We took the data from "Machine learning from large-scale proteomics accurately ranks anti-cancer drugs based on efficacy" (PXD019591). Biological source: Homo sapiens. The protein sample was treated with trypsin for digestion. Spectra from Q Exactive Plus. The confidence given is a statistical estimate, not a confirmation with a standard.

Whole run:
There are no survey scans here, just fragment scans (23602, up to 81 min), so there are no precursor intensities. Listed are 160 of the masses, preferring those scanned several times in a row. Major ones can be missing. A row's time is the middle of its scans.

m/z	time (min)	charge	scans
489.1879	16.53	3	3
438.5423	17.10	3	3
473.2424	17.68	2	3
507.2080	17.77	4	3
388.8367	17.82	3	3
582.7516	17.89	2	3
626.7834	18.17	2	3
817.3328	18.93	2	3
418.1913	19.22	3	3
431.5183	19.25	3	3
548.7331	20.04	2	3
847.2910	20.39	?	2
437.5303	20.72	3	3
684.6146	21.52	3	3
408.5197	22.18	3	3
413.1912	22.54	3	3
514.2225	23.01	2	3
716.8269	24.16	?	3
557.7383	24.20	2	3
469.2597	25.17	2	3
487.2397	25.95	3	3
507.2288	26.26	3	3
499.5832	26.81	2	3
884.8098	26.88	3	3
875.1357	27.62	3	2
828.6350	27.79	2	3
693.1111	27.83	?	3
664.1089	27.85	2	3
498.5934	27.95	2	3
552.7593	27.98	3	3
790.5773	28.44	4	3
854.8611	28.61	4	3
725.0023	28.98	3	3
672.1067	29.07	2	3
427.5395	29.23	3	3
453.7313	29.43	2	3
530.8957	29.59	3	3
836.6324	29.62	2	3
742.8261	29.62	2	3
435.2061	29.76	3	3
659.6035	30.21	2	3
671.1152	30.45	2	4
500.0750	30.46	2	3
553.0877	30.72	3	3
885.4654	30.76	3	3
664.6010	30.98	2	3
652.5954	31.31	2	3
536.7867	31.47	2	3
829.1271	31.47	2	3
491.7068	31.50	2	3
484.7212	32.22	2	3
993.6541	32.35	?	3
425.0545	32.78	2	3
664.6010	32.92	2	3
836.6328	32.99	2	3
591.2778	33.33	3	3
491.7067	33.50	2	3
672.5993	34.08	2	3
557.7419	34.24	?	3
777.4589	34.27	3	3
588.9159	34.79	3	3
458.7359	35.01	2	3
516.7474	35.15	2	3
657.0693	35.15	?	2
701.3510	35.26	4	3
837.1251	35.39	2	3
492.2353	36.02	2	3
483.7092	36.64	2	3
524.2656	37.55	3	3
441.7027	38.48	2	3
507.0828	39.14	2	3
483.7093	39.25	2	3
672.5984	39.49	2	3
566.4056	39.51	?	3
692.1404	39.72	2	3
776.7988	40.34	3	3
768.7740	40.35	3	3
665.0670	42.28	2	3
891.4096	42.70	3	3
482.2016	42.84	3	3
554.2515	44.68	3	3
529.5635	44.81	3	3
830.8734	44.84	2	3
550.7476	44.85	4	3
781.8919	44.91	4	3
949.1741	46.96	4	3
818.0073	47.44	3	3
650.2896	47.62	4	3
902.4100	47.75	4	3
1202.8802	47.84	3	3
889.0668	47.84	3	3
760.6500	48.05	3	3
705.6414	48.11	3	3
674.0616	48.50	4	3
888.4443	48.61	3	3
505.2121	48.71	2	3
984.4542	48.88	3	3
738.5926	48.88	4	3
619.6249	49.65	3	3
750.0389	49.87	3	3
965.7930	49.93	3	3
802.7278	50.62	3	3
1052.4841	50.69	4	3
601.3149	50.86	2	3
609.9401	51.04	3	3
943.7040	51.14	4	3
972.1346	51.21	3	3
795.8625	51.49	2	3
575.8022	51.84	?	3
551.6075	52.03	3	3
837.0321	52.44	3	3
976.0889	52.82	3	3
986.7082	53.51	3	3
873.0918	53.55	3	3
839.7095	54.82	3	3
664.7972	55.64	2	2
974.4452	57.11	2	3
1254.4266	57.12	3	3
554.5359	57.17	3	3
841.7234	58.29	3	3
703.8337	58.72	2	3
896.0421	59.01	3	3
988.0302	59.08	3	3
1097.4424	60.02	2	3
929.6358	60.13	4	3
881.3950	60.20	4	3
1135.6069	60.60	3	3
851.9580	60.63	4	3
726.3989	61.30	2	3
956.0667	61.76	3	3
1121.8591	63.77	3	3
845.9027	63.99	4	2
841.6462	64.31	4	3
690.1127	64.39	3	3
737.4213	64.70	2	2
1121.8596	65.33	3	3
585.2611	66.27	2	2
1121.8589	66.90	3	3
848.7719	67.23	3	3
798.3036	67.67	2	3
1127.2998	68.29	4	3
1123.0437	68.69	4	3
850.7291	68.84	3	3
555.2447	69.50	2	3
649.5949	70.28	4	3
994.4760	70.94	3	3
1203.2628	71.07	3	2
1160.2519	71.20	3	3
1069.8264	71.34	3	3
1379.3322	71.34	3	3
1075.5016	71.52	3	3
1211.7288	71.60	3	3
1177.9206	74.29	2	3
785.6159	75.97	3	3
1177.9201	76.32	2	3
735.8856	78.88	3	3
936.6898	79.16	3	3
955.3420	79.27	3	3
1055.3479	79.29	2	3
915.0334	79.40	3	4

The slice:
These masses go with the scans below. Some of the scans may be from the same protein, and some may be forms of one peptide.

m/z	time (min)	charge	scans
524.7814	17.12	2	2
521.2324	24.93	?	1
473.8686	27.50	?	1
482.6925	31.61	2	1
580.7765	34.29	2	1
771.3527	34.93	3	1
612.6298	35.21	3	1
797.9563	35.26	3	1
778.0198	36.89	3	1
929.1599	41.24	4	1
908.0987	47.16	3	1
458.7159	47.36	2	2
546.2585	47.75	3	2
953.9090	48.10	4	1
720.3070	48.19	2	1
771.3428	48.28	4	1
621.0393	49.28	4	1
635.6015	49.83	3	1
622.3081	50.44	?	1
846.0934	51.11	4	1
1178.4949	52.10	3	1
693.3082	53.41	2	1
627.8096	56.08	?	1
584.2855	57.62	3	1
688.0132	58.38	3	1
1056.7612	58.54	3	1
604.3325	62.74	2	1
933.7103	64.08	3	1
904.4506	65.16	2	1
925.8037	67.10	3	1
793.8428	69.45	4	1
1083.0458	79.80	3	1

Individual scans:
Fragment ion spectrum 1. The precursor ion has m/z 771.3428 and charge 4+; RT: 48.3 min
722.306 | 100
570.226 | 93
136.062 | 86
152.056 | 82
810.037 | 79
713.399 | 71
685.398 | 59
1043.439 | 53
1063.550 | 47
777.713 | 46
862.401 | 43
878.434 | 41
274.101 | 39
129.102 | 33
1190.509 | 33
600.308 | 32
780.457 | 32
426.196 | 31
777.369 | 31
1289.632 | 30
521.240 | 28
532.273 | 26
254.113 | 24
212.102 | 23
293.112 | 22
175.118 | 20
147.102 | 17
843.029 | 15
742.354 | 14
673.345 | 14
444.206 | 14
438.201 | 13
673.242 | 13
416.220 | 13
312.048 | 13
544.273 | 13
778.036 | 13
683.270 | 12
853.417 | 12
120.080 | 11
Candidate sequences: {"TGDLGIPPNPEDRS[Phospho]PS[Phospho]PEPIYNSEGKR": "fairly confident"}
Assignments:
| m/z | ion |
|---|---|
| 1063.550 | y9+ |
| 274.101 | b3+ |
| 426.196 | b5-H2O+ |
| 777.369 | y13++ |
| 1289.632 | y11+ |
| 532.273 | y9++ |
| 175.118 | y1+ |
| 444.206 | b5+ |
| 853.417 | y7+ |

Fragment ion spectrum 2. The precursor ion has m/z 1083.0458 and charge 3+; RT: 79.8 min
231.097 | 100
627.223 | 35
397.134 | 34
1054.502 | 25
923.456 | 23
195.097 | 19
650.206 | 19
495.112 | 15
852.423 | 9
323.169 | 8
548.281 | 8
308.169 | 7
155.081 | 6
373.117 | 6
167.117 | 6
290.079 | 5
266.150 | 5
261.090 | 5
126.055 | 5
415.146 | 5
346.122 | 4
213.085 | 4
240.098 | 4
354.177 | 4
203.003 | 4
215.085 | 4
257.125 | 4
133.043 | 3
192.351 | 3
Candidate sequences: {"GHLTSLQDAMC[Carbamidomethyl]ETMEQQLS[Phospho]S[Phospho]DPDS[Phospho]DPD": "tentative", "GHLTSLQDAMC[Carbamidomethyl]ET[Phospho]MEQQLS[Phospho]SDPDS[Phospho]DPD": "doubtful", "GHLTSLQDAMC[Carbamidomethyl]ET[Phospho]MEQQLSS[Phospho]DPDS[Phospho]DPD": "doubtful"}
Assignments, assuming the first:
| m/z | ion |
|---|---|
| 231.097 | y2+ |
| 627.223 | y6-H3PO4+ |
| 1054.502 | b10+ |
| 923.456 | b9+ |
| 495.112 | y4-H2O+ |
| 852.423 | b8+ |
| 308.169 | b3+ |
| 290.079 | int. C[Carbamidomethyl]E |
| 261.090 | int. ME |
| 415.146 | y4-H3PO4+ |
| 346.122 | y3+ |
| 213.085 | y2-H2O+ |
| 257.125 | int. QQ |
| 133.043 | Imm-C(cam) |

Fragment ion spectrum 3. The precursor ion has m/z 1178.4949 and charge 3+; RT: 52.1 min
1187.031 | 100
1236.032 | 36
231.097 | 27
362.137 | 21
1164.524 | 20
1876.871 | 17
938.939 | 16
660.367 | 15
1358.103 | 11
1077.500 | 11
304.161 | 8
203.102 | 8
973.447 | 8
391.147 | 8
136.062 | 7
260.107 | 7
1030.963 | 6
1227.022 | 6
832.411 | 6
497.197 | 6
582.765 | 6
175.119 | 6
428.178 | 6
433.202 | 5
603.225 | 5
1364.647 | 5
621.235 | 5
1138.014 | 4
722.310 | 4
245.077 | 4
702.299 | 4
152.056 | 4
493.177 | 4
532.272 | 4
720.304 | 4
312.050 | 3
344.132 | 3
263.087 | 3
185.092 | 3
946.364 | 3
Candidate sequences: {"TEMMQVDEVPSQDS[Phospho]PGAAESSISGGMGDKVEER": "confident"}
Assignments:
| m/z | ion |
|---|---|
| 1187.031 | y24-H3PO4++ |
| 1236.032 | y24++ |
| 231.097 | b2+ |
| 362.137 | b3+ |
| 1164.524 | y11+ |
| 1876.871 | y19+ |
| 938.939 | y19++ |
| 660.367 | y5+ |
| 1077.500 | y10+ |
| 304.161 | y2+ |
| 203.102 | a2+ |
| 973.447 | y20-H3PO4++ |
| 391.147 | int. MMQ |
| 260.107 | int. MQ |
| 1030.963 | y21-H3PO4++ |
| 1227.022 | y24-H2O++ |
| 832.411 | y7+ |
| 582.765 | y11++ |
| 175.119 | y1+ |
| 428.178 | int. PSQD |
| 433.202 | y3+ |
| 603.225 | b5-H2O+ |
| 1364.647 | y13+ |
| 621.235 | b5+ |
| 245.077 | int. DE |
| 702.299 | b6-H2O+ |
| 493.177 | b4+ |
| 532.272 | y4+ |
| 720.304 | b6+ |
| 263.087 | int. MM |
| 185.092 | int. PS |
| 946.364 | b8-H2O+ |

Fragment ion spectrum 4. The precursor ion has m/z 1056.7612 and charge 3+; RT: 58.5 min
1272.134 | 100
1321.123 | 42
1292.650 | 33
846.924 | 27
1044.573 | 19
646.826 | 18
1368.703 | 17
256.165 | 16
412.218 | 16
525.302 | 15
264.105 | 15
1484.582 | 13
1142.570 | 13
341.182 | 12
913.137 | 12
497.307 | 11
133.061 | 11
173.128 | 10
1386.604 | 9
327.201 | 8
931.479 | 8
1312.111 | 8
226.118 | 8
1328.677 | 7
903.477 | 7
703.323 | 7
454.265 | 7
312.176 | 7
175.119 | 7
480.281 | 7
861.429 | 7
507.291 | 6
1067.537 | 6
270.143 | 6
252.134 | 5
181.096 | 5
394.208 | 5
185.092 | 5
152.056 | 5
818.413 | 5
Candidate sequences: {"AALLAQYADVTDEEDEADEKDDS[Phospho]GATTMN": "doubtful", "AALLAQY[Phospho]ADVTDEEDEADEKDDSGATTMN": "doubtful", "AALLAQYADVTDEEDEADEKDDSGAT[Phospho]TMN": "doubtful", "AALLAQYADVT[Phospho]DEEDEADEKDDSGATTMN": "doubtful"}
Assignments, assuming the first:
| m/z | ion |
|---|---|
| 256.165 | b3+ |
| 264.105 | y2+ |
| 133.061 | y1+ |

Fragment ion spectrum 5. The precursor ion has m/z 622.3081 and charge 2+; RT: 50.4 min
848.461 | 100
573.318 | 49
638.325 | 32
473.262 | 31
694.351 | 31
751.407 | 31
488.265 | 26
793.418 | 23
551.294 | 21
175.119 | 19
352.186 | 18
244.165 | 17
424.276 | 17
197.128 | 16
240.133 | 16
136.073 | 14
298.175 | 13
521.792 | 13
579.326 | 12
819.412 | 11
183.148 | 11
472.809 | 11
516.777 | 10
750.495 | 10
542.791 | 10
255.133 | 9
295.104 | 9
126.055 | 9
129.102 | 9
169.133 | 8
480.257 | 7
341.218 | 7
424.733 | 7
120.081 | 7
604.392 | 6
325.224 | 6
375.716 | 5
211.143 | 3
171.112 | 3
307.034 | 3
Candidate sequences: {"T[Phospho]LTPISAAYAR": "fairly confident"}
Assignments:
| m/z | ion |
|---|---|
| 848.461 | y8+ |
| 573.318 | precursor-H3PO4++ |
| 638.325 | y6+ |
| 751.407 | y7+ |
| 551.294 | y5+ |
| 175.119 | y1+ |
| 197.128 | b2-H3PO4+ |
| 136.073 | Imm-Y |
| 298.175 | b3-H3PO4+ |
| 183.148 | int. PI-CO |
| 295.104 | b2+ |
| 480.257 | y4+ |
| 424.733 | y8++ |
| 211.143 | int. PI |

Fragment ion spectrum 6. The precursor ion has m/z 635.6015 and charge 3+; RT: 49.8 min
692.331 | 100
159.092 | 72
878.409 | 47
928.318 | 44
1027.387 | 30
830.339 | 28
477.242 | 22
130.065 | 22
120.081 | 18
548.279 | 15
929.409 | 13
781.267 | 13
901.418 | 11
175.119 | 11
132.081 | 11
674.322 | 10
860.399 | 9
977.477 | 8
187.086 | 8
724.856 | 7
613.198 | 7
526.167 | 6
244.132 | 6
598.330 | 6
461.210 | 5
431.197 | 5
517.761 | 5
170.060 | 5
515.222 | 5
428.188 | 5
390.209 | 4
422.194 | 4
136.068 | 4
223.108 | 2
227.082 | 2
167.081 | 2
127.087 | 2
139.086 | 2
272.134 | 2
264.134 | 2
Candidate sequences: {"RS[Phospho]SDSWEVWGSASTNR": "tentative", "RSS[Phospho]DSWEVWGSASTNR": "tentative"}
Assignments, assuming the first:
| m/z | ion |
|---|---|
| 692.331 | y7+ |
| 159.092 | Imm-W |
| 878.409 | y8+ |
| 928.318 | b7+ |
| 1027.387 | b8+ |
| 830.339 | b7-H3PO4+ |
| 477.242 | y4+ |
| 548.279 | y5+ |
| 929.409 | b8-H3PO4+ |
| 781.267 | b6-H2O+ |
| 175.119 | y1+ |
| 674.322 | y7-H2O+ |
| 860.399 | y8-H2O+ |
| 977.477 | y9+ |
| 613.198 | b5+ |
| 526.167 | b4+ |
| 431.197 | y8-NH3++ |
| 515.222 | b5-H3PO4+ |
| 428.188 | b4-H3PO4+ |
| 390.209 | y3+ |
| 272.134 | y2-NH3+ |

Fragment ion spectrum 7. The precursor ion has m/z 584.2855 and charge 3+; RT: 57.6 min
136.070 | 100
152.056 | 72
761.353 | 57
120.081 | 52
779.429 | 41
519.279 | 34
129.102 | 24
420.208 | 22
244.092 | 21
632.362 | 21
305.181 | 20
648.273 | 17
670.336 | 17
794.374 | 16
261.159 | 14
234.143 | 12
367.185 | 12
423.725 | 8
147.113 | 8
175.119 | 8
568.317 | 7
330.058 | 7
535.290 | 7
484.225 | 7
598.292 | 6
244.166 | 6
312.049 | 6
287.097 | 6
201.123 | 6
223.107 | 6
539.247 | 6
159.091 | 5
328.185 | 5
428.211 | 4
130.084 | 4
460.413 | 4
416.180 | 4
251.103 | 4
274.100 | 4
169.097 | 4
Candidate sequences: {"YSGRDS[Phospho]LIFLVDASK": "fairly confident", "YS[Phospho]GRDSLIFLVDASK": "doubtful"}
Assignments, assuming the first:
| m/z | ion |
|---|---|
| 761.353 | b7-H3PO4+ |
| 120.081 | Imm-F |
| 779.429 | y7+ |
| 519.279 | y5+ |
| 129.102 | y1-H2O+ |
| 420.208 | y4+ |
| 632.362 | y6+ |
| 305.181 | y3+ |
| 648.273 | b6-H3PO4+ |
| 261.159 | int. IF |
| 234.143 | y2+ |
| 147.113 | y1+ |
| 223.107 | a2+ |
| 328.185 | int. LVD |
| 130.084 | y1-NH3+ |
| 251.103 | b2+ |

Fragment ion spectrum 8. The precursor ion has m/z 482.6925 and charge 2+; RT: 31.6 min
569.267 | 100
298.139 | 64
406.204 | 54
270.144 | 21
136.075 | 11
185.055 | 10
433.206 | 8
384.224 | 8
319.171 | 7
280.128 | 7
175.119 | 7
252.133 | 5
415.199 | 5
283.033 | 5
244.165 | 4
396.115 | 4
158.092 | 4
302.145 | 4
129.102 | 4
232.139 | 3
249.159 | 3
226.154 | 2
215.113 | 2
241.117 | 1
Candidate sequences: {"S[Phospho]DLYSSGR": "confident"}
Assignments:
| m/z | ion |
|---|---|
| 569.267 | y5+ |
| 298.139 | b3-H3PO4+ |
| 406.204 | y4+ |
| 136.075 | Imm-Y |
| 185.055 | b2-H3PO4+ |
| 319.171 | y3+ |
| 175.119 | y1+ |
| 283.033 | b2+ |
| 396.115 | b3+ |
| 158.092 | y1-NH3+ |
| 302.145 | y3-NH3+ |
| 232.139 | y2+ |
| 215.113 | y2-NH3+ |

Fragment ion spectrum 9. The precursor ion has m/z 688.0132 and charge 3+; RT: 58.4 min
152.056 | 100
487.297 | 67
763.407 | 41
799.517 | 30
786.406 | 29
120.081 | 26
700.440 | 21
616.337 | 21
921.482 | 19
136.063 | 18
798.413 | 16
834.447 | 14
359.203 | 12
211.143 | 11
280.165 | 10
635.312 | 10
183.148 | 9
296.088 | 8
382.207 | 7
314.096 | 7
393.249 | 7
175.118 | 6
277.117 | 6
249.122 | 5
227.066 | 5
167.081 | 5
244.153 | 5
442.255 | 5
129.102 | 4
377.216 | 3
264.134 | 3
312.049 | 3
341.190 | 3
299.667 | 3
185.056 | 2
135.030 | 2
Candidate sequences: {"LPLS[Phospho]PPLVEDSAFEPSRK": "confident"}
Assignments:
| m/z | ion |
|---|---|
| 487.297 | y4+ |
| 763.407 | y6+ |
| 786.406 | y14++ |
| 120.081 | Imm-F |
| 700.440 | b7-H3PO4+ |
| 616.337 | y5+ |
| 921.482 | y8+ |
| 798.413 | b7+ |
| 834.447 | y7+ |
| 211.143 | b2+ |
| 183.148 | a2+ |
| 382.207 | y6++ |
| 393.249 | b4-H3PO4+ |
| 277.117 | int. FE |
| 249.122 | int. FE-CO |
| 244.153 | y4++ |
| 129.102 | y1-H2O+ |
| 341.190 | int. PSR |
| 299.667 | y5-H2O++ |

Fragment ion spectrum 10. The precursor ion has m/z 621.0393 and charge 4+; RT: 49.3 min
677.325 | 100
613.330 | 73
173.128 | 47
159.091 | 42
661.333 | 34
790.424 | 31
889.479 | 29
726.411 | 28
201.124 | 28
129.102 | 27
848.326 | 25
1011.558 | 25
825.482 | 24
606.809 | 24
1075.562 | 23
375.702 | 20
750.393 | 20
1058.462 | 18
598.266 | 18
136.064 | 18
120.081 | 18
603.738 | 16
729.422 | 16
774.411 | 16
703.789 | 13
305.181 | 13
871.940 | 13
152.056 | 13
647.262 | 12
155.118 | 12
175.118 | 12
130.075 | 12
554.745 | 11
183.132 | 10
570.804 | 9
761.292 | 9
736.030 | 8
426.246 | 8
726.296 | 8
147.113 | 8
Candidate sequences: {"LSSESHHGGS[Phospho]PIHWVLPAGM[Oxidation]SAK": "leaning"}
Assignments:
| m/z | ion |
|---|---|
| 677.325 | y7+ |
| 613.330 | y7-CH4SO+ |
| 173.128 | a2+ |
| 159.091 | Imm-W |
| 790.424 | y8+ |
| 889.479 | y9+ |
| 726.411 | y8-CH4SO+ |
| 201.124 | b2+ |
| 129.102 | y1-H2O+ |
| 1011.558 | y10-CH4SO+ |
| 825.482 | y9-CH4SO+ |
| 606.809 | y11++ |
| 1075.562 | y10+ |
| 1058.462 | b11-H3PO4+ |
| 703.789 | b13++ |
| 305.181 | y3+ |
| 871.940 | y17-H3PO4++ |
| 147.113 | y1+ |

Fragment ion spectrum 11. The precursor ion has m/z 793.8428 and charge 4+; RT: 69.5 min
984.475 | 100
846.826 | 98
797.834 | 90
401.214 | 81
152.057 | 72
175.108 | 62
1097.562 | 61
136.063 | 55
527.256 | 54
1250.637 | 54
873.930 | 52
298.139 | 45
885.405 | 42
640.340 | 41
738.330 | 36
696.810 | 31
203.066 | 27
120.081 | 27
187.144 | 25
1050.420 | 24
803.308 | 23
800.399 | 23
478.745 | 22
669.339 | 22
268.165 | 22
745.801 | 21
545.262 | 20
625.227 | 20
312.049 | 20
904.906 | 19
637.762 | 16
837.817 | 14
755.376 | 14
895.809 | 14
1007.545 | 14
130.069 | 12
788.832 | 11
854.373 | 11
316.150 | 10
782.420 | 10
Candidate sequences: {"DSLLDGHFVLATLSDTDSHS[Phospho]QDLGS[Phospho]PER": "fairly confident", "DSLLDGHFVLATLSDTDS[Phospho]HSQDLGS[Phospho]PER": "doubtful"}
Assignments, assuming the first:
| m/z | ion |
|---|---|
| 984.475 | b9+ |
| 846.826 | y15-H3PO4++ |
| 401.214 | y3+ |
| 1097.562 | b10+ |
| 527.256 | y5-H3PO4+ |
| 298.139 | b3-H2O+ |
| 885.405 | b8+ |
| 640.340 | y6-H3PO4+ |
| 738.330 | b7+ |
| 203.066 | b2+ |
| 120.081 | Imm-F |
| 1050.420 | y9-H3PO4+ |
| 803.308 | y14-H3PO4++ |
| 745.801 | y13-H3PO4++ |
| 625.227 | y5+ |
| 637.762 | y11-H3PO4++ |
| 755.376 | y7-H3PO4+ |
| 895.809 | y15++ |
| 316.150 | b3+ |

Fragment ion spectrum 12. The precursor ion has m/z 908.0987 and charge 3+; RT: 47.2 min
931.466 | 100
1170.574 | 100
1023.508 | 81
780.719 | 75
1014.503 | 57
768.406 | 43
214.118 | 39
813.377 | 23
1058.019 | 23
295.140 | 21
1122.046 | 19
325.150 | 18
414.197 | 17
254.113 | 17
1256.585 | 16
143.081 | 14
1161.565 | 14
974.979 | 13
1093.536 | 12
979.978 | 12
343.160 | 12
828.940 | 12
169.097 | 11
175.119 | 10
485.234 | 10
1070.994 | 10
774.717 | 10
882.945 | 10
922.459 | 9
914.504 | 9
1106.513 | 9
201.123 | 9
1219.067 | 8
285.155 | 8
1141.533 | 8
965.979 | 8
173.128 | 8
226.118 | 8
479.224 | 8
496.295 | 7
Candidate sequences: {"AAAAPGAS[Phospho]PSPGGDAAWSEAGPGPRPLAR": "leaning", "AAAAPGASPS[Phospho]PGGDAAWSEAGPGPRPLAR": "doubtful"}
Assignments, assuming the first:
| m/z | ion |
|---|---|
| 931.466 | y19++ |
| 1170.574 | y25-H3PO4++ |
| 1023.508 | y21++ |
| 1014.503 | y21-H2O++ |
| 768.406 | y15++ |
| 214.118 | b3+ |
| 1058.019 | y22-H3PO4++ |
| 1122.046 | y24-H3PO4++ |
| 143.081 | b2+ |
| 974.979 | y20++ |
| 1093.536 | y23-H3PO4++ |
| 169.097 | int. AP |
| 175.119 | y1+ |
| 882.945 | y18++ |
| 922.459 | y19-H2O++ |
| 285.155 | b4+ |
| 965.979 | y20-H2O++ |
| 226.118 | int. APG |
| 496.295 | y10++ |

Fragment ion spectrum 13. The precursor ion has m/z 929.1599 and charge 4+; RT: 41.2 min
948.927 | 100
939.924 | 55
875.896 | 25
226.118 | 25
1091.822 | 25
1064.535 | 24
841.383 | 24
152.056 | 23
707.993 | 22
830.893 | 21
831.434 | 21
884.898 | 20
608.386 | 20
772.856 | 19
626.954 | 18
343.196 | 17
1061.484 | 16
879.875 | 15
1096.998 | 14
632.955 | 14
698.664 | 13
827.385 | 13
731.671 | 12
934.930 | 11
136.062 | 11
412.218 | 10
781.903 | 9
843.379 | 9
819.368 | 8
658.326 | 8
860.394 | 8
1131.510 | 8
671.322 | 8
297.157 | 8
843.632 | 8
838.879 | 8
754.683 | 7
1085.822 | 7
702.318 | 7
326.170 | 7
Candidate sequences: {"RLLGPAPEDDGGHNDHSQPQASQDQDSHTLS[Phospho]PQV": "leaning", "RLLGPAPEDDGGHNDHSQPQAS[Phospho]QDQDSHTLSPQV": "doubtful", "RLLGPAPEDDGGHNDHSQPQASQDQDS[Phospho]HTLSPQV": "doubtful"}
Assignments, assuming the first:
| m/z | ion |
|---|---|
| 948.927 | b18++ |
| 939.924 | b18-H2O++ |
| 875.896 | b17-H2O++ |
| 226.118 | int. QP |
| 1064.535 | b10+ |
| 841.383 | b16++ |
| 707.993 | b20+++ |
| 884.898 | b17++ |
| 608.386 | b6+ |
| 772.856 | b15++ |
| 343.196 | y3+ |
| 1061.484 | b20++ |
| 1096.998 | b21++ |
| 632.955 | b18+++ |
| 731.671 | b21+++ |
| 412.218 | y4-H3PO4+ |
| 843.379 | y7-H2O+ |
| 658.326 | b13++ |
| 860.394 | y16-H3PO4++ |
| 1131.510 | b22-H2O++ |
| 297.157 | int. PQA |
| 326.170 | y3-NH3+ |

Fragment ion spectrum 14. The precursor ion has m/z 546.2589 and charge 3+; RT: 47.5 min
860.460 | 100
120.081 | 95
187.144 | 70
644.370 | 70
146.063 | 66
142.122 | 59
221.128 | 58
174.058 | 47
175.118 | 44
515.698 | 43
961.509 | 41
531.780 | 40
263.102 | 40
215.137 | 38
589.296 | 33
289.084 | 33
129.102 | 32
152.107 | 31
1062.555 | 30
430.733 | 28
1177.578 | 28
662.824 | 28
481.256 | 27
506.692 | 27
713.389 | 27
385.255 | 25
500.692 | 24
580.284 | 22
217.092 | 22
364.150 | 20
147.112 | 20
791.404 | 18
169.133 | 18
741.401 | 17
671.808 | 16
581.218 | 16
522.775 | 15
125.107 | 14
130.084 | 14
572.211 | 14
Candidate sequences: {"LTFDTTFS[Phospho]PNTGKK": "confident"}
Assignments:
| m/z | ion |
|---|---|
| 860.460 | y8-H3PO4+ |
| 120.081 | Imm-F |
| 187.144 | a2+ |
| 644.370 | y6+ |
| 961.509 | y9-H3PO4+ |
| 531.780 | y10-H3PO4++ |
| 263.102 | int. FD |
| 215.137 | b2+ |
| 589.296 | y11-H3PO4++ |
| 129.102 | y1-H2O+ |
| 1062.555 | y10-H3PO4+ |
| 430.733 | y8-H3PO4++ |
| 1177.578 | y11-H3PO4+ |
| 662.824 | y12-H3PO4++ |
| 481.256 | y9-H3PO4++ |
| 713.389 | y7-H3PO4+ |
| 364.150 | int. TFD |
| 147.112 | y1+ |
| 130.084 | y1-NH3+ |

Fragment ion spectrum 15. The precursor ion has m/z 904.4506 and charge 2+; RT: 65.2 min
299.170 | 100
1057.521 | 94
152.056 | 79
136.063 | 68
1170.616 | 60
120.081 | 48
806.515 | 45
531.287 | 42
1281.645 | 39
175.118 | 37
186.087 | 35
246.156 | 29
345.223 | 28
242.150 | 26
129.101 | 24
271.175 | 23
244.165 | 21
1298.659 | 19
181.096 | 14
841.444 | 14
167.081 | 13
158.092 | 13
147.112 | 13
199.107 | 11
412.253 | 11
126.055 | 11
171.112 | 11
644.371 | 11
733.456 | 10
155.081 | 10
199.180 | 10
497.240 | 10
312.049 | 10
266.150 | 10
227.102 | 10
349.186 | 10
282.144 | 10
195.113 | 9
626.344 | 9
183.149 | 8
Candidate sequences: {"NALLQLTDS[Phospho]QIADVAR": "fairly confident"}
Assignments:
| m/z | ion |
|---|---|
| 299.170 | b3+ |
| 1057.521 | y10-H3PO4+ |
| 1170.616 | y11-H3PO4+ |
| 531.287 | y5+ |
| 175.118 | y1+ |
| 186.087 | b2+ |
| 246.156 | y2+ |
| 345.223 | y3+ |
| 242.150 | int. LQ |
| 271.175 | a3+ |
| 1298.659 | y12-H3PO4+ |
| 841.444 | y8-H3PO4+ |
| 158.092 | a2+ |
| 412.253 | b4+ |
| 171.112 | int. VA |
| 644.371 | y6+ |
| 282.144 | b3-NH3+ |

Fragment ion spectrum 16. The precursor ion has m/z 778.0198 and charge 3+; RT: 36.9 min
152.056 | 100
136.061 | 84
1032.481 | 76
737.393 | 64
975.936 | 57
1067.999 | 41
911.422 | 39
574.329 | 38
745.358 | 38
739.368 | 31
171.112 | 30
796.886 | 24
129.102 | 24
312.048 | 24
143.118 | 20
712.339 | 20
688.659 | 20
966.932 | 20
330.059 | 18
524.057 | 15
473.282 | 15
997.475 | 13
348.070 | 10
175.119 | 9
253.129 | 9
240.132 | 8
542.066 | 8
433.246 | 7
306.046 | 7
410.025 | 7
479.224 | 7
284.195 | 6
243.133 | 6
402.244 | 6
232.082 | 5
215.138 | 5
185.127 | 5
Candidate sequences: {"VALENDDRS[Phospho]EEEKYTAVQR": "confident"}
Assignments:
| m/z | ion |
|---|---|
| 1032.481 | y17-H3PO4++ |
| 737.393 | y6+ |
| 975.936 | y16-H3PO4++ |
| 1067.999 | y18-H3PO4++ |
| 911.422 | y15-H3PO4++ |
| 574.329 | y5+ |
| 745.358 | precursor-H3PO4+++ |
| 739.368 | y12-H3PO4++ |
| 171.112 | b2+ |
| 796.886 | y13-H3PO4++ |
| 143.118 | a2+ |
| 473.282 | y4+ |
| 175.119 | y1+ |
| 433.246 | y7++ |
| 284.195 | b3+ |
| 243.133 | int. LE |
| 402.244 | y3+ |
| 215.138 | int. LE-CO |
| 185.127 | int. AL |

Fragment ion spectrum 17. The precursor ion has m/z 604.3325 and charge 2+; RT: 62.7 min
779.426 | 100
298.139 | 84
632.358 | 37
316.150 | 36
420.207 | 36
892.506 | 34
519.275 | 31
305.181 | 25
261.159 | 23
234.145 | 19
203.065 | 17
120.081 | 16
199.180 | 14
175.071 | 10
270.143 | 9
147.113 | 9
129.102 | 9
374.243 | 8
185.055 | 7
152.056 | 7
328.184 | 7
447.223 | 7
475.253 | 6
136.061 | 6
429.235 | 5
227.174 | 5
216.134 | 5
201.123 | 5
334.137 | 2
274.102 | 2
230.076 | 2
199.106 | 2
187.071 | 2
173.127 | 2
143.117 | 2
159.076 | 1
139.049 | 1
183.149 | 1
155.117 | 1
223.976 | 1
Relative to scan 7, the neutral mass is about 543.18 Da lighter. Shared peaks include scan 7's y1+, y2+, y3+, y4+, y5+, y6+ and y7+.
Candidate sequences: {"DSLIFLVDASK": "confident"}
Assignments:
| m/z | ion |
|---|---|
| 779.426 | y7+ |
| 298.139 | b3-H2O+ |
| 632.358 | y6+ |
| 316.150 | b3+ |
| 420.207 | y4+ |
| 892.506 | y8+ |
| 519.275 | y5+ |
| 305.181 | y3+ |
| 261.159 | int. IF |
| 234.145 | y2+ |
| 203.065 | b2+ |
| 120.081 | Imm-F |
| 199.180 | int. LI-CO |
| 175.071 | a2+ |
| 147.113 | y1+ |
| 129.102 | y1-H2O+ |
| 374.243 | int. LIF |
| 185.055 | b2-H2O+ |
| 328.184 | int. LVD |
| 475.253 | int. FLVD |
| 429.235 | b4+ |
| 227.174 | int. LI |
| 216.134 | y2-H2O+ |
| 201.123 | int. SL |
| 274.102 | int. DAS |
| 187.071 | int. DA |
| 173.127 | int. SL-CO |
| 159.076 | int. AS |

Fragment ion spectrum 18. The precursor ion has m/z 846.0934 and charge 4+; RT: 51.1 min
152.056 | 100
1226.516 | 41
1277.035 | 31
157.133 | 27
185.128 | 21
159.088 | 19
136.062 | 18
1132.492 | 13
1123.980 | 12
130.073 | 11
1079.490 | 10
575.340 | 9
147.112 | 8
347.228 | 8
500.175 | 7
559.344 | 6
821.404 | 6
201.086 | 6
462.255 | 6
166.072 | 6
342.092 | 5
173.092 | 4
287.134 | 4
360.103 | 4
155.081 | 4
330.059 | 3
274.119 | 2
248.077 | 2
Candidate sequences: {"LAEDDWTGMES[Phospho]EEENKKDDEEMDIDTVK": "tentative", "LAEDDWT[Phospho]GMESEEENKKDDEEMDIDTVK": "doubtful"}
Assignments, assuming the first:
| m/z | ion |
|---|---|
| 157.133 | a2+ |
| 185.128 | b2+ |
| 1079.490 | y9+ |
| 575.340 | y5+ |
| 147.112 | y1+ |
| 347.228 | y3+ |
| 821.404 | y7+ |
| 462.255 | y4+ |
| 342.092 | int. EDD-H2O |
| 360.103 | int. EDD |

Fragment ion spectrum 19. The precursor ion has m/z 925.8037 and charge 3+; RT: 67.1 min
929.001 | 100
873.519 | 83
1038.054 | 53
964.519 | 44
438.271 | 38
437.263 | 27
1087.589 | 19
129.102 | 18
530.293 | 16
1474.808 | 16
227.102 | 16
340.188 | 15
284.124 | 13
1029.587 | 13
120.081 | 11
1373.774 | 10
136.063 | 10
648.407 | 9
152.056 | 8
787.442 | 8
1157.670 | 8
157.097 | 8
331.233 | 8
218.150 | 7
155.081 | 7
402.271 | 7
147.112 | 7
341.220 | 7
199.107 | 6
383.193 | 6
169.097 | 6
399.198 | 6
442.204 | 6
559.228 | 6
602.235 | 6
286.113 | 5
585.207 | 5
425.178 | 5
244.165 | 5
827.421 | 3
Candidate sequences: {"[Carbamyl]-LGNNC[Carbamidomethyl]VFAPADVTSEKDVQTALALAK": "tentative"}
Assignments:
| m/z | ion |
|---|---|
| 929.001 | y18++ |
| 1038.054 | y20++ |
| 964.519 | y19++ |
| 1087.589 | y21++ |
| 129.102 | a1+ |
| 1474.808 | y14+ |
| 284.124 | int. PAD |
| 1029.587 | y10+ |
| 120.081 | Imm-F |
| 1373.774 | y13+ |
| 787.442 | y15++ |
| 157.097 | b1+ |
| 331.233 | y3+ |
| 218.150 | y2+ |
| 402.271 | y4+ |
| 147.112 | y1+ |
| 383.193 | int. PADV |
| 169.097 | int. AP |
| 442.204 | b4+ |
| 602.235 | b5+ |
| 286.113 | int. GNN |
| 585.207 | b5-NH3+ |
| 425.178 | b4-NH3+ |

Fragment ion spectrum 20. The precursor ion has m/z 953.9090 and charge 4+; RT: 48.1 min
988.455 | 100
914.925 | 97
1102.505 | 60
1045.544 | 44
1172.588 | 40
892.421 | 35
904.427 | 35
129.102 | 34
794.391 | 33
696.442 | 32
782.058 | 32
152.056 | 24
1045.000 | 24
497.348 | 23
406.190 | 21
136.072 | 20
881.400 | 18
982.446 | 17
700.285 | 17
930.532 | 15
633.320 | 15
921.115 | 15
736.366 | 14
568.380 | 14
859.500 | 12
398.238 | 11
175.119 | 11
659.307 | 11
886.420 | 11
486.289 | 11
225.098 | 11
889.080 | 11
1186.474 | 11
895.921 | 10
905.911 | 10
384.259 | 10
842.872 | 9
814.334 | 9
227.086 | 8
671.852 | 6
Candidate sequences: {"KAALLAQYADVT[Phospho]DEEDEADEKDDSGATTM[Oxidation]NIGSDK": "leaning", "KAALLAQYADVTDEEDEADEKDDS[Phospho]GATTM[Oxidation]NIGSDK": "doubtful"}
Assignments, assuming the first:
| m/z | ion |
|---|---|
| 129.102 | y1-H2O+ |
| 696.442 | b7+ |
| 497.348 | b5+ |
| 406.190 | y4+ |
| 881.400 | y8+ |
| 982.446 | y9+ |
| 930.532 | b9+ |
| 633.320 | y6+ |
| 736.366 | b14-H3PO4++ |
| 568.380 | b6+ |
| 859.500 | b8+ |
| 384.259 | b4+ |
| 842.872 | y16++ |
| 671.852 | b13-H3PO4++ |

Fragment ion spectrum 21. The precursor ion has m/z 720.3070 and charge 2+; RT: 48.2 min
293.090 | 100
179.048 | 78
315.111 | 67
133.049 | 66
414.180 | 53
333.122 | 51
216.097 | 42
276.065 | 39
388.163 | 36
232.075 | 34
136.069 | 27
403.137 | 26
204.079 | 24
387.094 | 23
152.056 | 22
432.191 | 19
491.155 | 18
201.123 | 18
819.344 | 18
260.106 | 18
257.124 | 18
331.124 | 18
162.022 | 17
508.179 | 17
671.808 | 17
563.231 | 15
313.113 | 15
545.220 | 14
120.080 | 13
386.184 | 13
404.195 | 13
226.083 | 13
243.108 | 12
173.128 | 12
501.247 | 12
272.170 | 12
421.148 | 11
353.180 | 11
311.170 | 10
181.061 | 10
Candidate sequences: {"C[Carbamidomethyl]ATVMQQLSQNC[Carbamidomethyl]": "confident"}
Assignments:
| m/z | ion |
|---|---|
| 293.090 | y2+ |
| 179.048 | y1+ |
| 315.111 | b3-H2O+ |
| 414.180 | b4-H2O+ |
| 333.122 | b3+ |
| 216.097 | int. SQ |
| 276.065 | y2-NH3+ |
| 388.163 | int. MQQ |
| 232.075 | b2+ |
| 403.137 | y3-H2O+ |
| 204.079 | a2+ |
| 432.191 | b4+ |
| 491.155 | y4-NH3+ |
| 201.123 | int. TV |
| 819.344 | b7+ |
| 260.106 | int. MQ |
| 257.124 | int. QQ |
| 508.179 | y4+ |
| 563.231 | b5+ |
| 545.220 | b5-H2O+ |
| 404.195 | a4+ |
| 243.108 | int. QN |
| 173.128 | int. TV-CO |
| 501.247 | int. MQQL |
| 421.148 | y3+ |

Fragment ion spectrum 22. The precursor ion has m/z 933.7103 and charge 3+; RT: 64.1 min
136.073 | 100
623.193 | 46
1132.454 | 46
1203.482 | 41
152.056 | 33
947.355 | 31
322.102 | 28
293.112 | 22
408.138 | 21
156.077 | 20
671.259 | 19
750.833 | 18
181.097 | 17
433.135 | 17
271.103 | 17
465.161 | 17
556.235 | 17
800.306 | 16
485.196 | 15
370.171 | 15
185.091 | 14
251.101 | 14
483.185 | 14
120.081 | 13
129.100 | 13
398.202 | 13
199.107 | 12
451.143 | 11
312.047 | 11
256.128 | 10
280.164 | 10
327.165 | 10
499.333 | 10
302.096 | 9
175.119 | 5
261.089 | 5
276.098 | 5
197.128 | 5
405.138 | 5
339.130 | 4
Candidate sequences: {"[Carbamyl]-DYEDGMEVDTTPTVAGQFEDADVDH": "fairly confident"}
Assignments:
| m/z | ion |
|---|---|
| 136.073 | Imm-Y |
| 623.193 | b5+ |
| 1132.454 | y10+ |
| 1203.482 | y11+ |
| 947.355 | y8+ |
| 322.102 | b2+ |
| 293.112 | int. YE |
| 408.138 | int. YED |
| 156.077 | y1+ |
| 671.259 | y6+ |
| 750.833 | y14++ |
| 181.097 | int. TP-H2O |
| 433.135 | b3-H2O+ |
| 271.103 | y2+ |
| 465.161 | int. YEDG |
| 556.235 | y5+ |
| 800.306 | y7+ |
| 485.196 | y4+ |
| 370.171 | y3+ |
| 120.081 | Imm-F |
| 199.107 | int. TP |
| 451.143 | b3+ |
| 302.096 | int. EDG |
| 261.089 | int. ME |

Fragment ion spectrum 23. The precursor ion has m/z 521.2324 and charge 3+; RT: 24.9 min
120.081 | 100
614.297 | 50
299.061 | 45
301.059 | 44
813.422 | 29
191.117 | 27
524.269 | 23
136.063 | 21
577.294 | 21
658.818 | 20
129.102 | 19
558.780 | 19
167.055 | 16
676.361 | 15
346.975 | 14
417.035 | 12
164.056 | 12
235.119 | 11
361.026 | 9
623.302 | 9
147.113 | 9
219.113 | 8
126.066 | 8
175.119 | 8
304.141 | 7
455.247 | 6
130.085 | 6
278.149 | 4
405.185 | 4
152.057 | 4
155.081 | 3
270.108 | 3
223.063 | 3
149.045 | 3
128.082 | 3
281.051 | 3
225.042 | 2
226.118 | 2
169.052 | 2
Candidate sequences: {"FAES[Phospho]PHHVGQSGTK": "confident"}
Assignments:
| m/z | ion |
|---|---|
| 120.081 | Imm-F |
| 813.422 | y8+ |
| 191.117 | a2+ |
| 524.269 | y10++ |
| 577.294 | y6+ |
| 658.818 | y13-H3PO4++ |
| 129.102 | y1-H2O+ |
| 558.780 | y11-H3PO4++ |
| 676.361 | y7+ |
| 235.119 | int. PH |
| 623.302 | y12-H3PO4++ |
| 147.113 | y1+ |
| 219.113 | b2+ |
| 130.085 | y1-NH3+ |

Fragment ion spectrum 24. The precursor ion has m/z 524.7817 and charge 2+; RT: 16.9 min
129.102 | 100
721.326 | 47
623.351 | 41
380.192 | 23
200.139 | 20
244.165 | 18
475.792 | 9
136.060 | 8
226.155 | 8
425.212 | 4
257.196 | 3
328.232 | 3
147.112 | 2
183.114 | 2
Candidate sequences: {"AKKPAGAT[Phospho]PK": "fairly confident"}
Assignments:
| m/z | ion |
|---|---|
| 129.102 | y1-H2O+ |
| 721.326 | y7+ |
| 623.351 | y7-H3PO4+ |
| 200.139 | b2+ |
| 244.165 | y2+ |
| 475.792 | precursor-H3PO4++ |
| 226.155 | y2-H2O+ |
| 425.212 | y8++ |
| 257.196 | int. KK |
| 328.232 | b3+ |
| 147.112 | y1+ |
| 183.114 | b2-NH3+ |

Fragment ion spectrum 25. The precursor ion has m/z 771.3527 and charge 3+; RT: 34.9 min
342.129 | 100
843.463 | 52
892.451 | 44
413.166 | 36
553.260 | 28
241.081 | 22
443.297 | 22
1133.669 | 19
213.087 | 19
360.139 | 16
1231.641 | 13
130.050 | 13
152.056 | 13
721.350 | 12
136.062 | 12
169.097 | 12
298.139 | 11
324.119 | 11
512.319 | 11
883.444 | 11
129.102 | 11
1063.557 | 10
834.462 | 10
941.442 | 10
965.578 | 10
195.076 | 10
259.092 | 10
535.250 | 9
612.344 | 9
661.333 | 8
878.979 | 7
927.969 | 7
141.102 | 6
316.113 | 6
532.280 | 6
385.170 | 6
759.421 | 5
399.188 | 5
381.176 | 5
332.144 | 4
Candidate sequences: {"[Acetyl]-SETAPAETAT[Phospho]PAPVEKS[Phospho]PAKK": "leaning", "[Acetyl]-SETAPAET[Phospho]ATPAPVEKS[Phospho]PAKK": "doubtful"}
Assignments, assuming the first:
| m/z | ion |
|---|---|
| 342.129 | b3-H2O+ |
| 892.451 | y17-H3PO4++ |
| 413.166 | b4-H2O+ |
| 241.081 | b2-H2O+ |
| 443.297 | y4+ |
| 1133.669 | y11-H3PO4+ |
| 360.139 | b3+ |
| 1231.641 | y11+ |
| 130.050 | b1+ |
| 169.097 | int. AP |
| 298.139 | int. PAE |
| 512.319 | y5-H3PO4+ |
| 129.102 | y1-H2O+ |
| 1063.557 | y9+ |
| 941.442 | y17++ |
| 965.578 | y9-H3PO4+ |
| 259.092 | b2+ |
| 927.969 | y18-H3PO4++ |
| 141.102 | int. AP-CO |
| 532.280 | y9++ |
| 399.188 | int. ETAP |
| 332.144 | a3+ |

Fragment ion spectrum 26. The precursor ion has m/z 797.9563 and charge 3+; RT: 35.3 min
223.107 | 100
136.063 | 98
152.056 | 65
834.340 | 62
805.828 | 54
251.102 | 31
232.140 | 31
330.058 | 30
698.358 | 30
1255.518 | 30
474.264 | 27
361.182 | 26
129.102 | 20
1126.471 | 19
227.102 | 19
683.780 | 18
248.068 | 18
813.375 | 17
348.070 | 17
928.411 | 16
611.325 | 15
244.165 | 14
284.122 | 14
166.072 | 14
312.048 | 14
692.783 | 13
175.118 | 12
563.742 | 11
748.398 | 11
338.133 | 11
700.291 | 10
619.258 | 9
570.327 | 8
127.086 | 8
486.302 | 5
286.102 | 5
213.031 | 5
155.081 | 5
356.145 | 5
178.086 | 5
Candidate sequences: {"SYSC[Carbamidomethyl]EGPEEES[Phospho]EDDSHLEGR": "confident"}
Assignments:
| m/z | ion |
|---|---|
| 223.107 | a2+ |
| 834.340 | y15-H3PO4++ |
| 805.828 | y14-H3PO4++ |
| 251.102 | b2+ |
| 232.140 | y2+ |
| 698.358 | y6+ |
| 1255.518 | y11-H3PO4+ |
| 474.264 | y4+ |
| 361.182 | y3+ |
| 1126.471 | y10-H3PO4+ |
| 227.102 | int. PE |
| 248.068 | int. SC[Carbamidomethyl] |
| 813.375 | y7+ |
| 928.411 | y8+ |
| 611.325 | y5+ |
| 284.122 | int. EGP |
| 692.783 | y12-H3PO4++ |
| 175.118 | y1+ |
| 563.742 | y10-H3PO4++ |
| 338.133 | b3+ |
| 127.086 | int. GP-CO |
| 155.081 | int. GP |
| 356.145 | int. PEE |

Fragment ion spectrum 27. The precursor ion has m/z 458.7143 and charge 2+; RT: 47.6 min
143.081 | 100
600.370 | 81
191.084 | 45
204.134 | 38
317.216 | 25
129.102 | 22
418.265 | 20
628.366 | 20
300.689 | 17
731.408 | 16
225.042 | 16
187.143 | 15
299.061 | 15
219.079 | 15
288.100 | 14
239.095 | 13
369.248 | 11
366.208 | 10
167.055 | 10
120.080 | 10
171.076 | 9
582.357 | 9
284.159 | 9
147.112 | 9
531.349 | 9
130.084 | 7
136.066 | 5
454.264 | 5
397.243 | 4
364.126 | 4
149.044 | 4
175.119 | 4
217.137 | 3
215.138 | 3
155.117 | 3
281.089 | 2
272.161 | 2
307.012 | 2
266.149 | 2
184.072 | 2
Candidate sequences: {"SMS[Phospho]LTLGK": "confident"}
Assignments:
| m/z | ion |
|---|---|
| 600.370 | y6-H3PO4+ |
| 191.084 | a2+ |
| 204.134 | y2+ |
| 317.216 | y3+ |
| 129.102 | y1-H2O+ |
| 418.265 | y4+ |
| 300.689 | y6-H3PO4++ |
| 731.408 | y7-H3PO4+ |
| 187.143 | int. LT-CO |
| 219.079 | b2+ |
| 288.100 | b3-H3PO4+ |
| 366.208 | y7-H3PO4++ |
| 147.112 | y1+ |
| 531.349 | y5+ |
| 130.084 | y1-NH3+ |
| 215.138 | int. LT |
| 281.089 | int. S[Phospho]L |
| 272.161 | int. TLG |

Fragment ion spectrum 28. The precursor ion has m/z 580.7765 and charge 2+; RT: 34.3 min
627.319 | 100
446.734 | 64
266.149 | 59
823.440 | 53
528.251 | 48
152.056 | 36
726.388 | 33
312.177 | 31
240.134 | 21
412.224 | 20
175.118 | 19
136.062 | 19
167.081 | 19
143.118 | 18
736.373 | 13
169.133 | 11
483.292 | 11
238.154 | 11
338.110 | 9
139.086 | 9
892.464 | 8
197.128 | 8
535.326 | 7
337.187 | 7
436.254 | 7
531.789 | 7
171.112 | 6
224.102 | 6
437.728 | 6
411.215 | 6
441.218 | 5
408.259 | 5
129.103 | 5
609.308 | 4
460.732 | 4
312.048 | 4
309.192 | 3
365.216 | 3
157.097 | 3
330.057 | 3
Candidate sequences: {"GIS[Phospho]PVVSEHR": "confident"}
Assignments:
| m/z | ion |
|---|---|
| 627.319 | y5+ |
| 446.734 | y8-H3PO4++ |
| 823.440 | y7+ |
| 528.251 | y4+ |
| 726.388 | y6+ |
| 312.177 | y2+ |
| 240.134 | b3-H3PO4+ |
| 412.224 | y7++ |
| 175.118 | y1+ |
| 143.118 | a2+ |
| 169.133 | int. PV-CO |
| 338.110 | b3+ |
| 892.464 | y8-H3PO4+ |
| 197.128 | int. PV |
| 535.326 | b6-H3PO4+ |
| 337.187 | b4-H3PO4+ |
| 436.254 | b5-H3PO4+ |
| 531.789 | precursor-H3PO4++ |
| 171.112 | b2+ |
| 441.218 | y3+ |
| 609.308 | y5-H2O+ |

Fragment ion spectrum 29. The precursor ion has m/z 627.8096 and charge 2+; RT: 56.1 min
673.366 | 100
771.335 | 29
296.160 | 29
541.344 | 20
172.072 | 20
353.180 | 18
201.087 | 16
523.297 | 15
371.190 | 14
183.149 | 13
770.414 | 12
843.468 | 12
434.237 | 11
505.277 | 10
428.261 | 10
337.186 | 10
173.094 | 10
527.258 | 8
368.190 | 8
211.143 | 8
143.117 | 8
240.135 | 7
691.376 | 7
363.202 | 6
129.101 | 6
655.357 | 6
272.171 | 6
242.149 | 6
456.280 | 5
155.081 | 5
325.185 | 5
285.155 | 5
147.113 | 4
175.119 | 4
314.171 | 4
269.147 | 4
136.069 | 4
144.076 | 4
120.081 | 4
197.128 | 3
Candidate sequences: {"EALGIPAAAS[Phospho]FK": "confident"}
Assignments:
| m/z | ion |
|---|---|
| 673.366 | y7-H3PO4+ |
| 296.160 | b3-H2O+ |
| 353.180 | b4-H2O+ |
| 201.087 | b2+ |
| 371.190 | b4+ |
| 183.149 | int. IP-CO |
| 843.468 | y9-H3PO4+ |
| 434.237 | y4-H3PO4+ |
| 505.277 | y5-H3PO4+ |
| 337.186 | y7-H3PO4++ |
| 173.094 | a2+ |
| 211.143 | int. IP |
| 240.135 | int. PAA |
| 363.202 | y3-H3PO4+ |
| 129.101 | y1-H2O+ |
| 242.149 | int. ALG |
| 147.113 | y1+ |
| 314.171 | b3+ |
| 120.081 | Imm-F |

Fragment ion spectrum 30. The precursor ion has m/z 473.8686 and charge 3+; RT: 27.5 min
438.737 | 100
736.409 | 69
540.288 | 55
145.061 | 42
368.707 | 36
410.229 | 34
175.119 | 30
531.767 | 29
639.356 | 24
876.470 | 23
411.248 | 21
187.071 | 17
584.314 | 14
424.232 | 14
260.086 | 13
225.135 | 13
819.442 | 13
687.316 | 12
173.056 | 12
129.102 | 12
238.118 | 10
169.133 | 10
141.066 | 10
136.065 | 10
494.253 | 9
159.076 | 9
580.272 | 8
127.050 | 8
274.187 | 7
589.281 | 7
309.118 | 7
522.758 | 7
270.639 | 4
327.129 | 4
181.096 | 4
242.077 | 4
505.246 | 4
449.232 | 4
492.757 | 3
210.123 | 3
Candidate sequences: {"SGDGEGT[Phospho]PVEHVR": "confident"}
Assignments:
| m/z | ion |
|---|---|
| 438.737 | y8-H3PO4++ |
| 736.409 | y6+ |
| 540.288 | y4+ |
| 145.061 | b2+ |
| 368.707 | y6++ |
| 410.229 | y7-H3PO4++ |
| 175.119 | y1+ |
| 531.767 | y10-H3PO4++ |
| 639.356 | y5+ |
| 876.470 | y8-H3PO4+ |
| 411.248 | y3+ |
| 187.071 | int. GE |
| 260.086 | b3+ |
| 819.442 | y7-H3PO4+ |
| 173.056 | int. GD |
| 159.076 | int. GE-CO |
| 127.050 | b2-H2O+ |
| 274.187 | y2+ |
| 589.281 | y11-H3PO4++ |
| 242.077 | b3-H2O+ |

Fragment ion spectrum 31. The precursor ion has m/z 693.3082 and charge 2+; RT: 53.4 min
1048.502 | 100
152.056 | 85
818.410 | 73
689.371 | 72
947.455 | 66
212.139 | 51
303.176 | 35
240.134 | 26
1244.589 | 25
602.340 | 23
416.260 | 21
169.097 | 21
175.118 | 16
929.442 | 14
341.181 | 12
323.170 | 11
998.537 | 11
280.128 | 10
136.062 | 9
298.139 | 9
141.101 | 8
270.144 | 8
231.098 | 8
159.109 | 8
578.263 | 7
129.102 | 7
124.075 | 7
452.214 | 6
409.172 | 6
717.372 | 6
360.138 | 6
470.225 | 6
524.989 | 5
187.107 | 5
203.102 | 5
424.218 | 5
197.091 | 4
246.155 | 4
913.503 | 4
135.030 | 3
Candidate sequences: {"AS[Phospho]VTEESWLGAR": "confident"}
Assignments:
| m/z | ion |
|---|---|
| 1048.502 | y9+ |
| 818.410 | y7+ |
| 689.371 | y6+ |
| 947.455 | y8+ |
| 303.176 | y3+ |
| 240.134 | b3-H3PO4+ |
| 602.340 | y5+ |
| 416.260 | y4+ |
| 175.118 | y1+ |
| 929.442 | y8-H2O+ |
| 341.181 | b4-H3PO4+ |
| 231.098 | int. TE |
| 360.138 | int. TEE |
| 470.225 | b5-H3PO4+ |
| 203.102 | int. TE-CO |
| 246.155 | y2+ |

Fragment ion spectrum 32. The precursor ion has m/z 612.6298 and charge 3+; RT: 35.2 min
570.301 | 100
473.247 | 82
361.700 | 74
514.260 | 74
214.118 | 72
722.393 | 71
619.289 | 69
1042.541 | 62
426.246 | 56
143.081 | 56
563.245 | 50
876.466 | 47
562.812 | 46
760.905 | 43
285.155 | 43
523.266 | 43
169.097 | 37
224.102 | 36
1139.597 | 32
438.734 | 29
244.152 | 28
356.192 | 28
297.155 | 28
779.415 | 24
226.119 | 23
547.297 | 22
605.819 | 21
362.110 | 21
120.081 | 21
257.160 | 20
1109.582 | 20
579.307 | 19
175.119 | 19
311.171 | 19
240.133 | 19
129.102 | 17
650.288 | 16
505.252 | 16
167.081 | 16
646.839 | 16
Candidate sequences: {"AAAAAATAPPS[Phospho]PGPAQPGPR": "confident"}
Assignments:
| m/z | ion |
|---|---|
| 570.301 | y12-H3PO4++ |
| 473.247 | y10-H3PO4++ |
| 361.700 | y7++ |
| 214.118 | b3+ |
| 722.393 | y7+ |
| 619.289 | y12++ |
| 1042.541 | y11-H3PO4+ |
| 426.246 | y4+ |
| 143.081 | b2+ |
| 876.466 | y9+ |
| 285.155 | b4+ |
| 169.097 | int. AP |
| 1139.597 | y12-H3PO4+ |
| 438.734 | y9++ |
| 356.192 | b5+ |
| 297.155 | int. PAQ |
| 779.415 | y8+ |
| 226.119 | int. QP |
| 605.819 | y13-H3PO4++ |
| 362.110 | int. PPS[Phospho] |
| 257.160 | a4+ |
| 175.119 | y1+ |

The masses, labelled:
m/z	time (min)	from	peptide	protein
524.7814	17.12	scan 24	AKKPAGAT[Phospho]PK	H1-5
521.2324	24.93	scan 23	FAES[Phospho]PHHVGQSGTK	NRIP1
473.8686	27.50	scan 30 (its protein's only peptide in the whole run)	SGDGEGT[Phospho]PVEHVR	CYFIP1 (rests on one peptide)
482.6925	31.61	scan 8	S[Phospho]DLYSSGR	RBMX
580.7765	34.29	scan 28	GIS[Phospho]PVVSEHR	ATXN2
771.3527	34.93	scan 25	[Acetyl]-SETAPAETAT[Phospho]PAPVEKS[Phospho]PAKK (site uncertain)	H1-5
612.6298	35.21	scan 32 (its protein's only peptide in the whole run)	AAAAAATAPPS[Phospho]PGPAQPGPR	SAMD1 (rests on one peptide)
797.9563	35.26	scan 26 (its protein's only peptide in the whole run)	SYSC[Carbamidomethyl]EGPEEES[Phospho]EDDSHLEGR	FTO (rests on one peptide)
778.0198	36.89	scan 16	VALENDDRS[Phospho]EEEKYTAVQR	ATXN2
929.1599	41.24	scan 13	RLLGPAPEDDGGHNDHSQPQASQDQDSHTLS[Phospho]PQV (site uncertain)	ZNF592
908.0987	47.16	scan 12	AAAAPGAS[Phospho]PSPGGDAAWSEAGPGPRPLAR (site uncertain)	MSH6
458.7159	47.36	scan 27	SMS[Phospho]LTLGK	IRAG1
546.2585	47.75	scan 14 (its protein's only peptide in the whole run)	LTFDTTFS[Phospho]PNTGKK	VDAC2 (rests on one peptide)
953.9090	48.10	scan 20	KAALLAQYADVT[Phospho]DEEDEADEKDDSGATTM[Oxidation]NIGSDK (site uncertain)	CCDC43
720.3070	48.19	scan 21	C[Carbamidomethyl]ATVMQQLSQNC[Carbamidomethyl]	RFC4
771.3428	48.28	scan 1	TGDLGIPPNPEDRS[Phospho]PS[Phospho]PEPIYNSEGKR	SF1 (or a close relative)
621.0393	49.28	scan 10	LSSESHHGGS[Phospho]PIHWVLPAGM[Oxidation]SAK (uncertain)	YTHDC1, if the peptide is right
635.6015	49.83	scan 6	RS[Phospho]SDSWEVWGSASTNR (site uncertain)	ARFGAP1
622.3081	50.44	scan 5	T[Phospho]LTPISAAYAR	ATIC
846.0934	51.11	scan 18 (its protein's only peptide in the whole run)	LAEDDWTGMES[Phospho]EEENKKDDEEMDIDTVK (site uncertain)	SNUPN (rests on one peptide)
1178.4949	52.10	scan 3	TEMMQVDEVPSQDS[Phospho]PGAAESSISGGMGDKVEER	ZBTB16
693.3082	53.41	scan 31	AS[Phospho]VTEESWLGAR	NFATC1
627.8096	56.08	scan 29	EALGIPAAAS[Phospho]FK	ATIC
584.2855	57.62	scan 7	YSGRDS[Phospho]LIFLVDASK (site uncertain)	XRCC6
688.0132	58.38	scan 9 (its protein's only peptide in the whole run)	LPLS[Phospho]PPLVEDSAFEPSRK	MOCS2 (rests on one peptide)
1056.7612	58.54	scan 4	AALLAQYADVTDEEDEADEKDDS[Phospho]GATTMN (only a guess)	CCDC43, if the peptide is right
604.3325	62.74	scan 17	DSLIFLVDASK	XRCC6
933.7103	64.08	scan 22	[Carbamyl]-DYEDGMEVDTTPTVAGQFEDADVDH	CLNS1A
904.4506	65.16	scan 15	NALLQLTDS[Phospho]QIADVAR	SNRNP200
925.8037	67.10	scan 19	[Carbamyl]-LGNNC[Carbamidomethyl]VFAPADVTSEKDVQTALALAK (uncertain)	HSD17B10, if the peptide is right
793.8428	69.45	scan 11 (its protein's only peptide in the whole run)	DSLLDGHFVLATLSDTDSHS[Phospho]QDLGS[Phospho]PER (site uncertain)	RAD9A (rests on one peptide)
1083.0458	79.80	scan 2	GHLTSLQDAMC[Carbamidomethyl]ETMEQQLS[Phospho]S[Phospho]DPDS[Phospho]DPD (site uncertain)	RIC8A

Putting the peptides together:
- Scans 5 and 29: 2 peptides of Bifunctional purine biosynthesis protein ATIC (ATIC, P31939). These scans cover residues 255-266 and 295-305 of its 592 residues.
- Scans 7 and 17: 2 peptides of X-ray repair cross-complementing protein 6 (XRCC6, P12956). These scans cover residues 32-46 of its 609 residues.
- Scans 16 and 28: 2 peptides of Ataxin-2 (ATXN2, Q99700). These scans cover residues 458-476 and 782-791 of its 1313 residues.
- Scans 24 and 25: 2 peptides of Histone H1.5 (H1-5, P16401). These scans cover residues 2-22 and 131-140 of its 226 residues.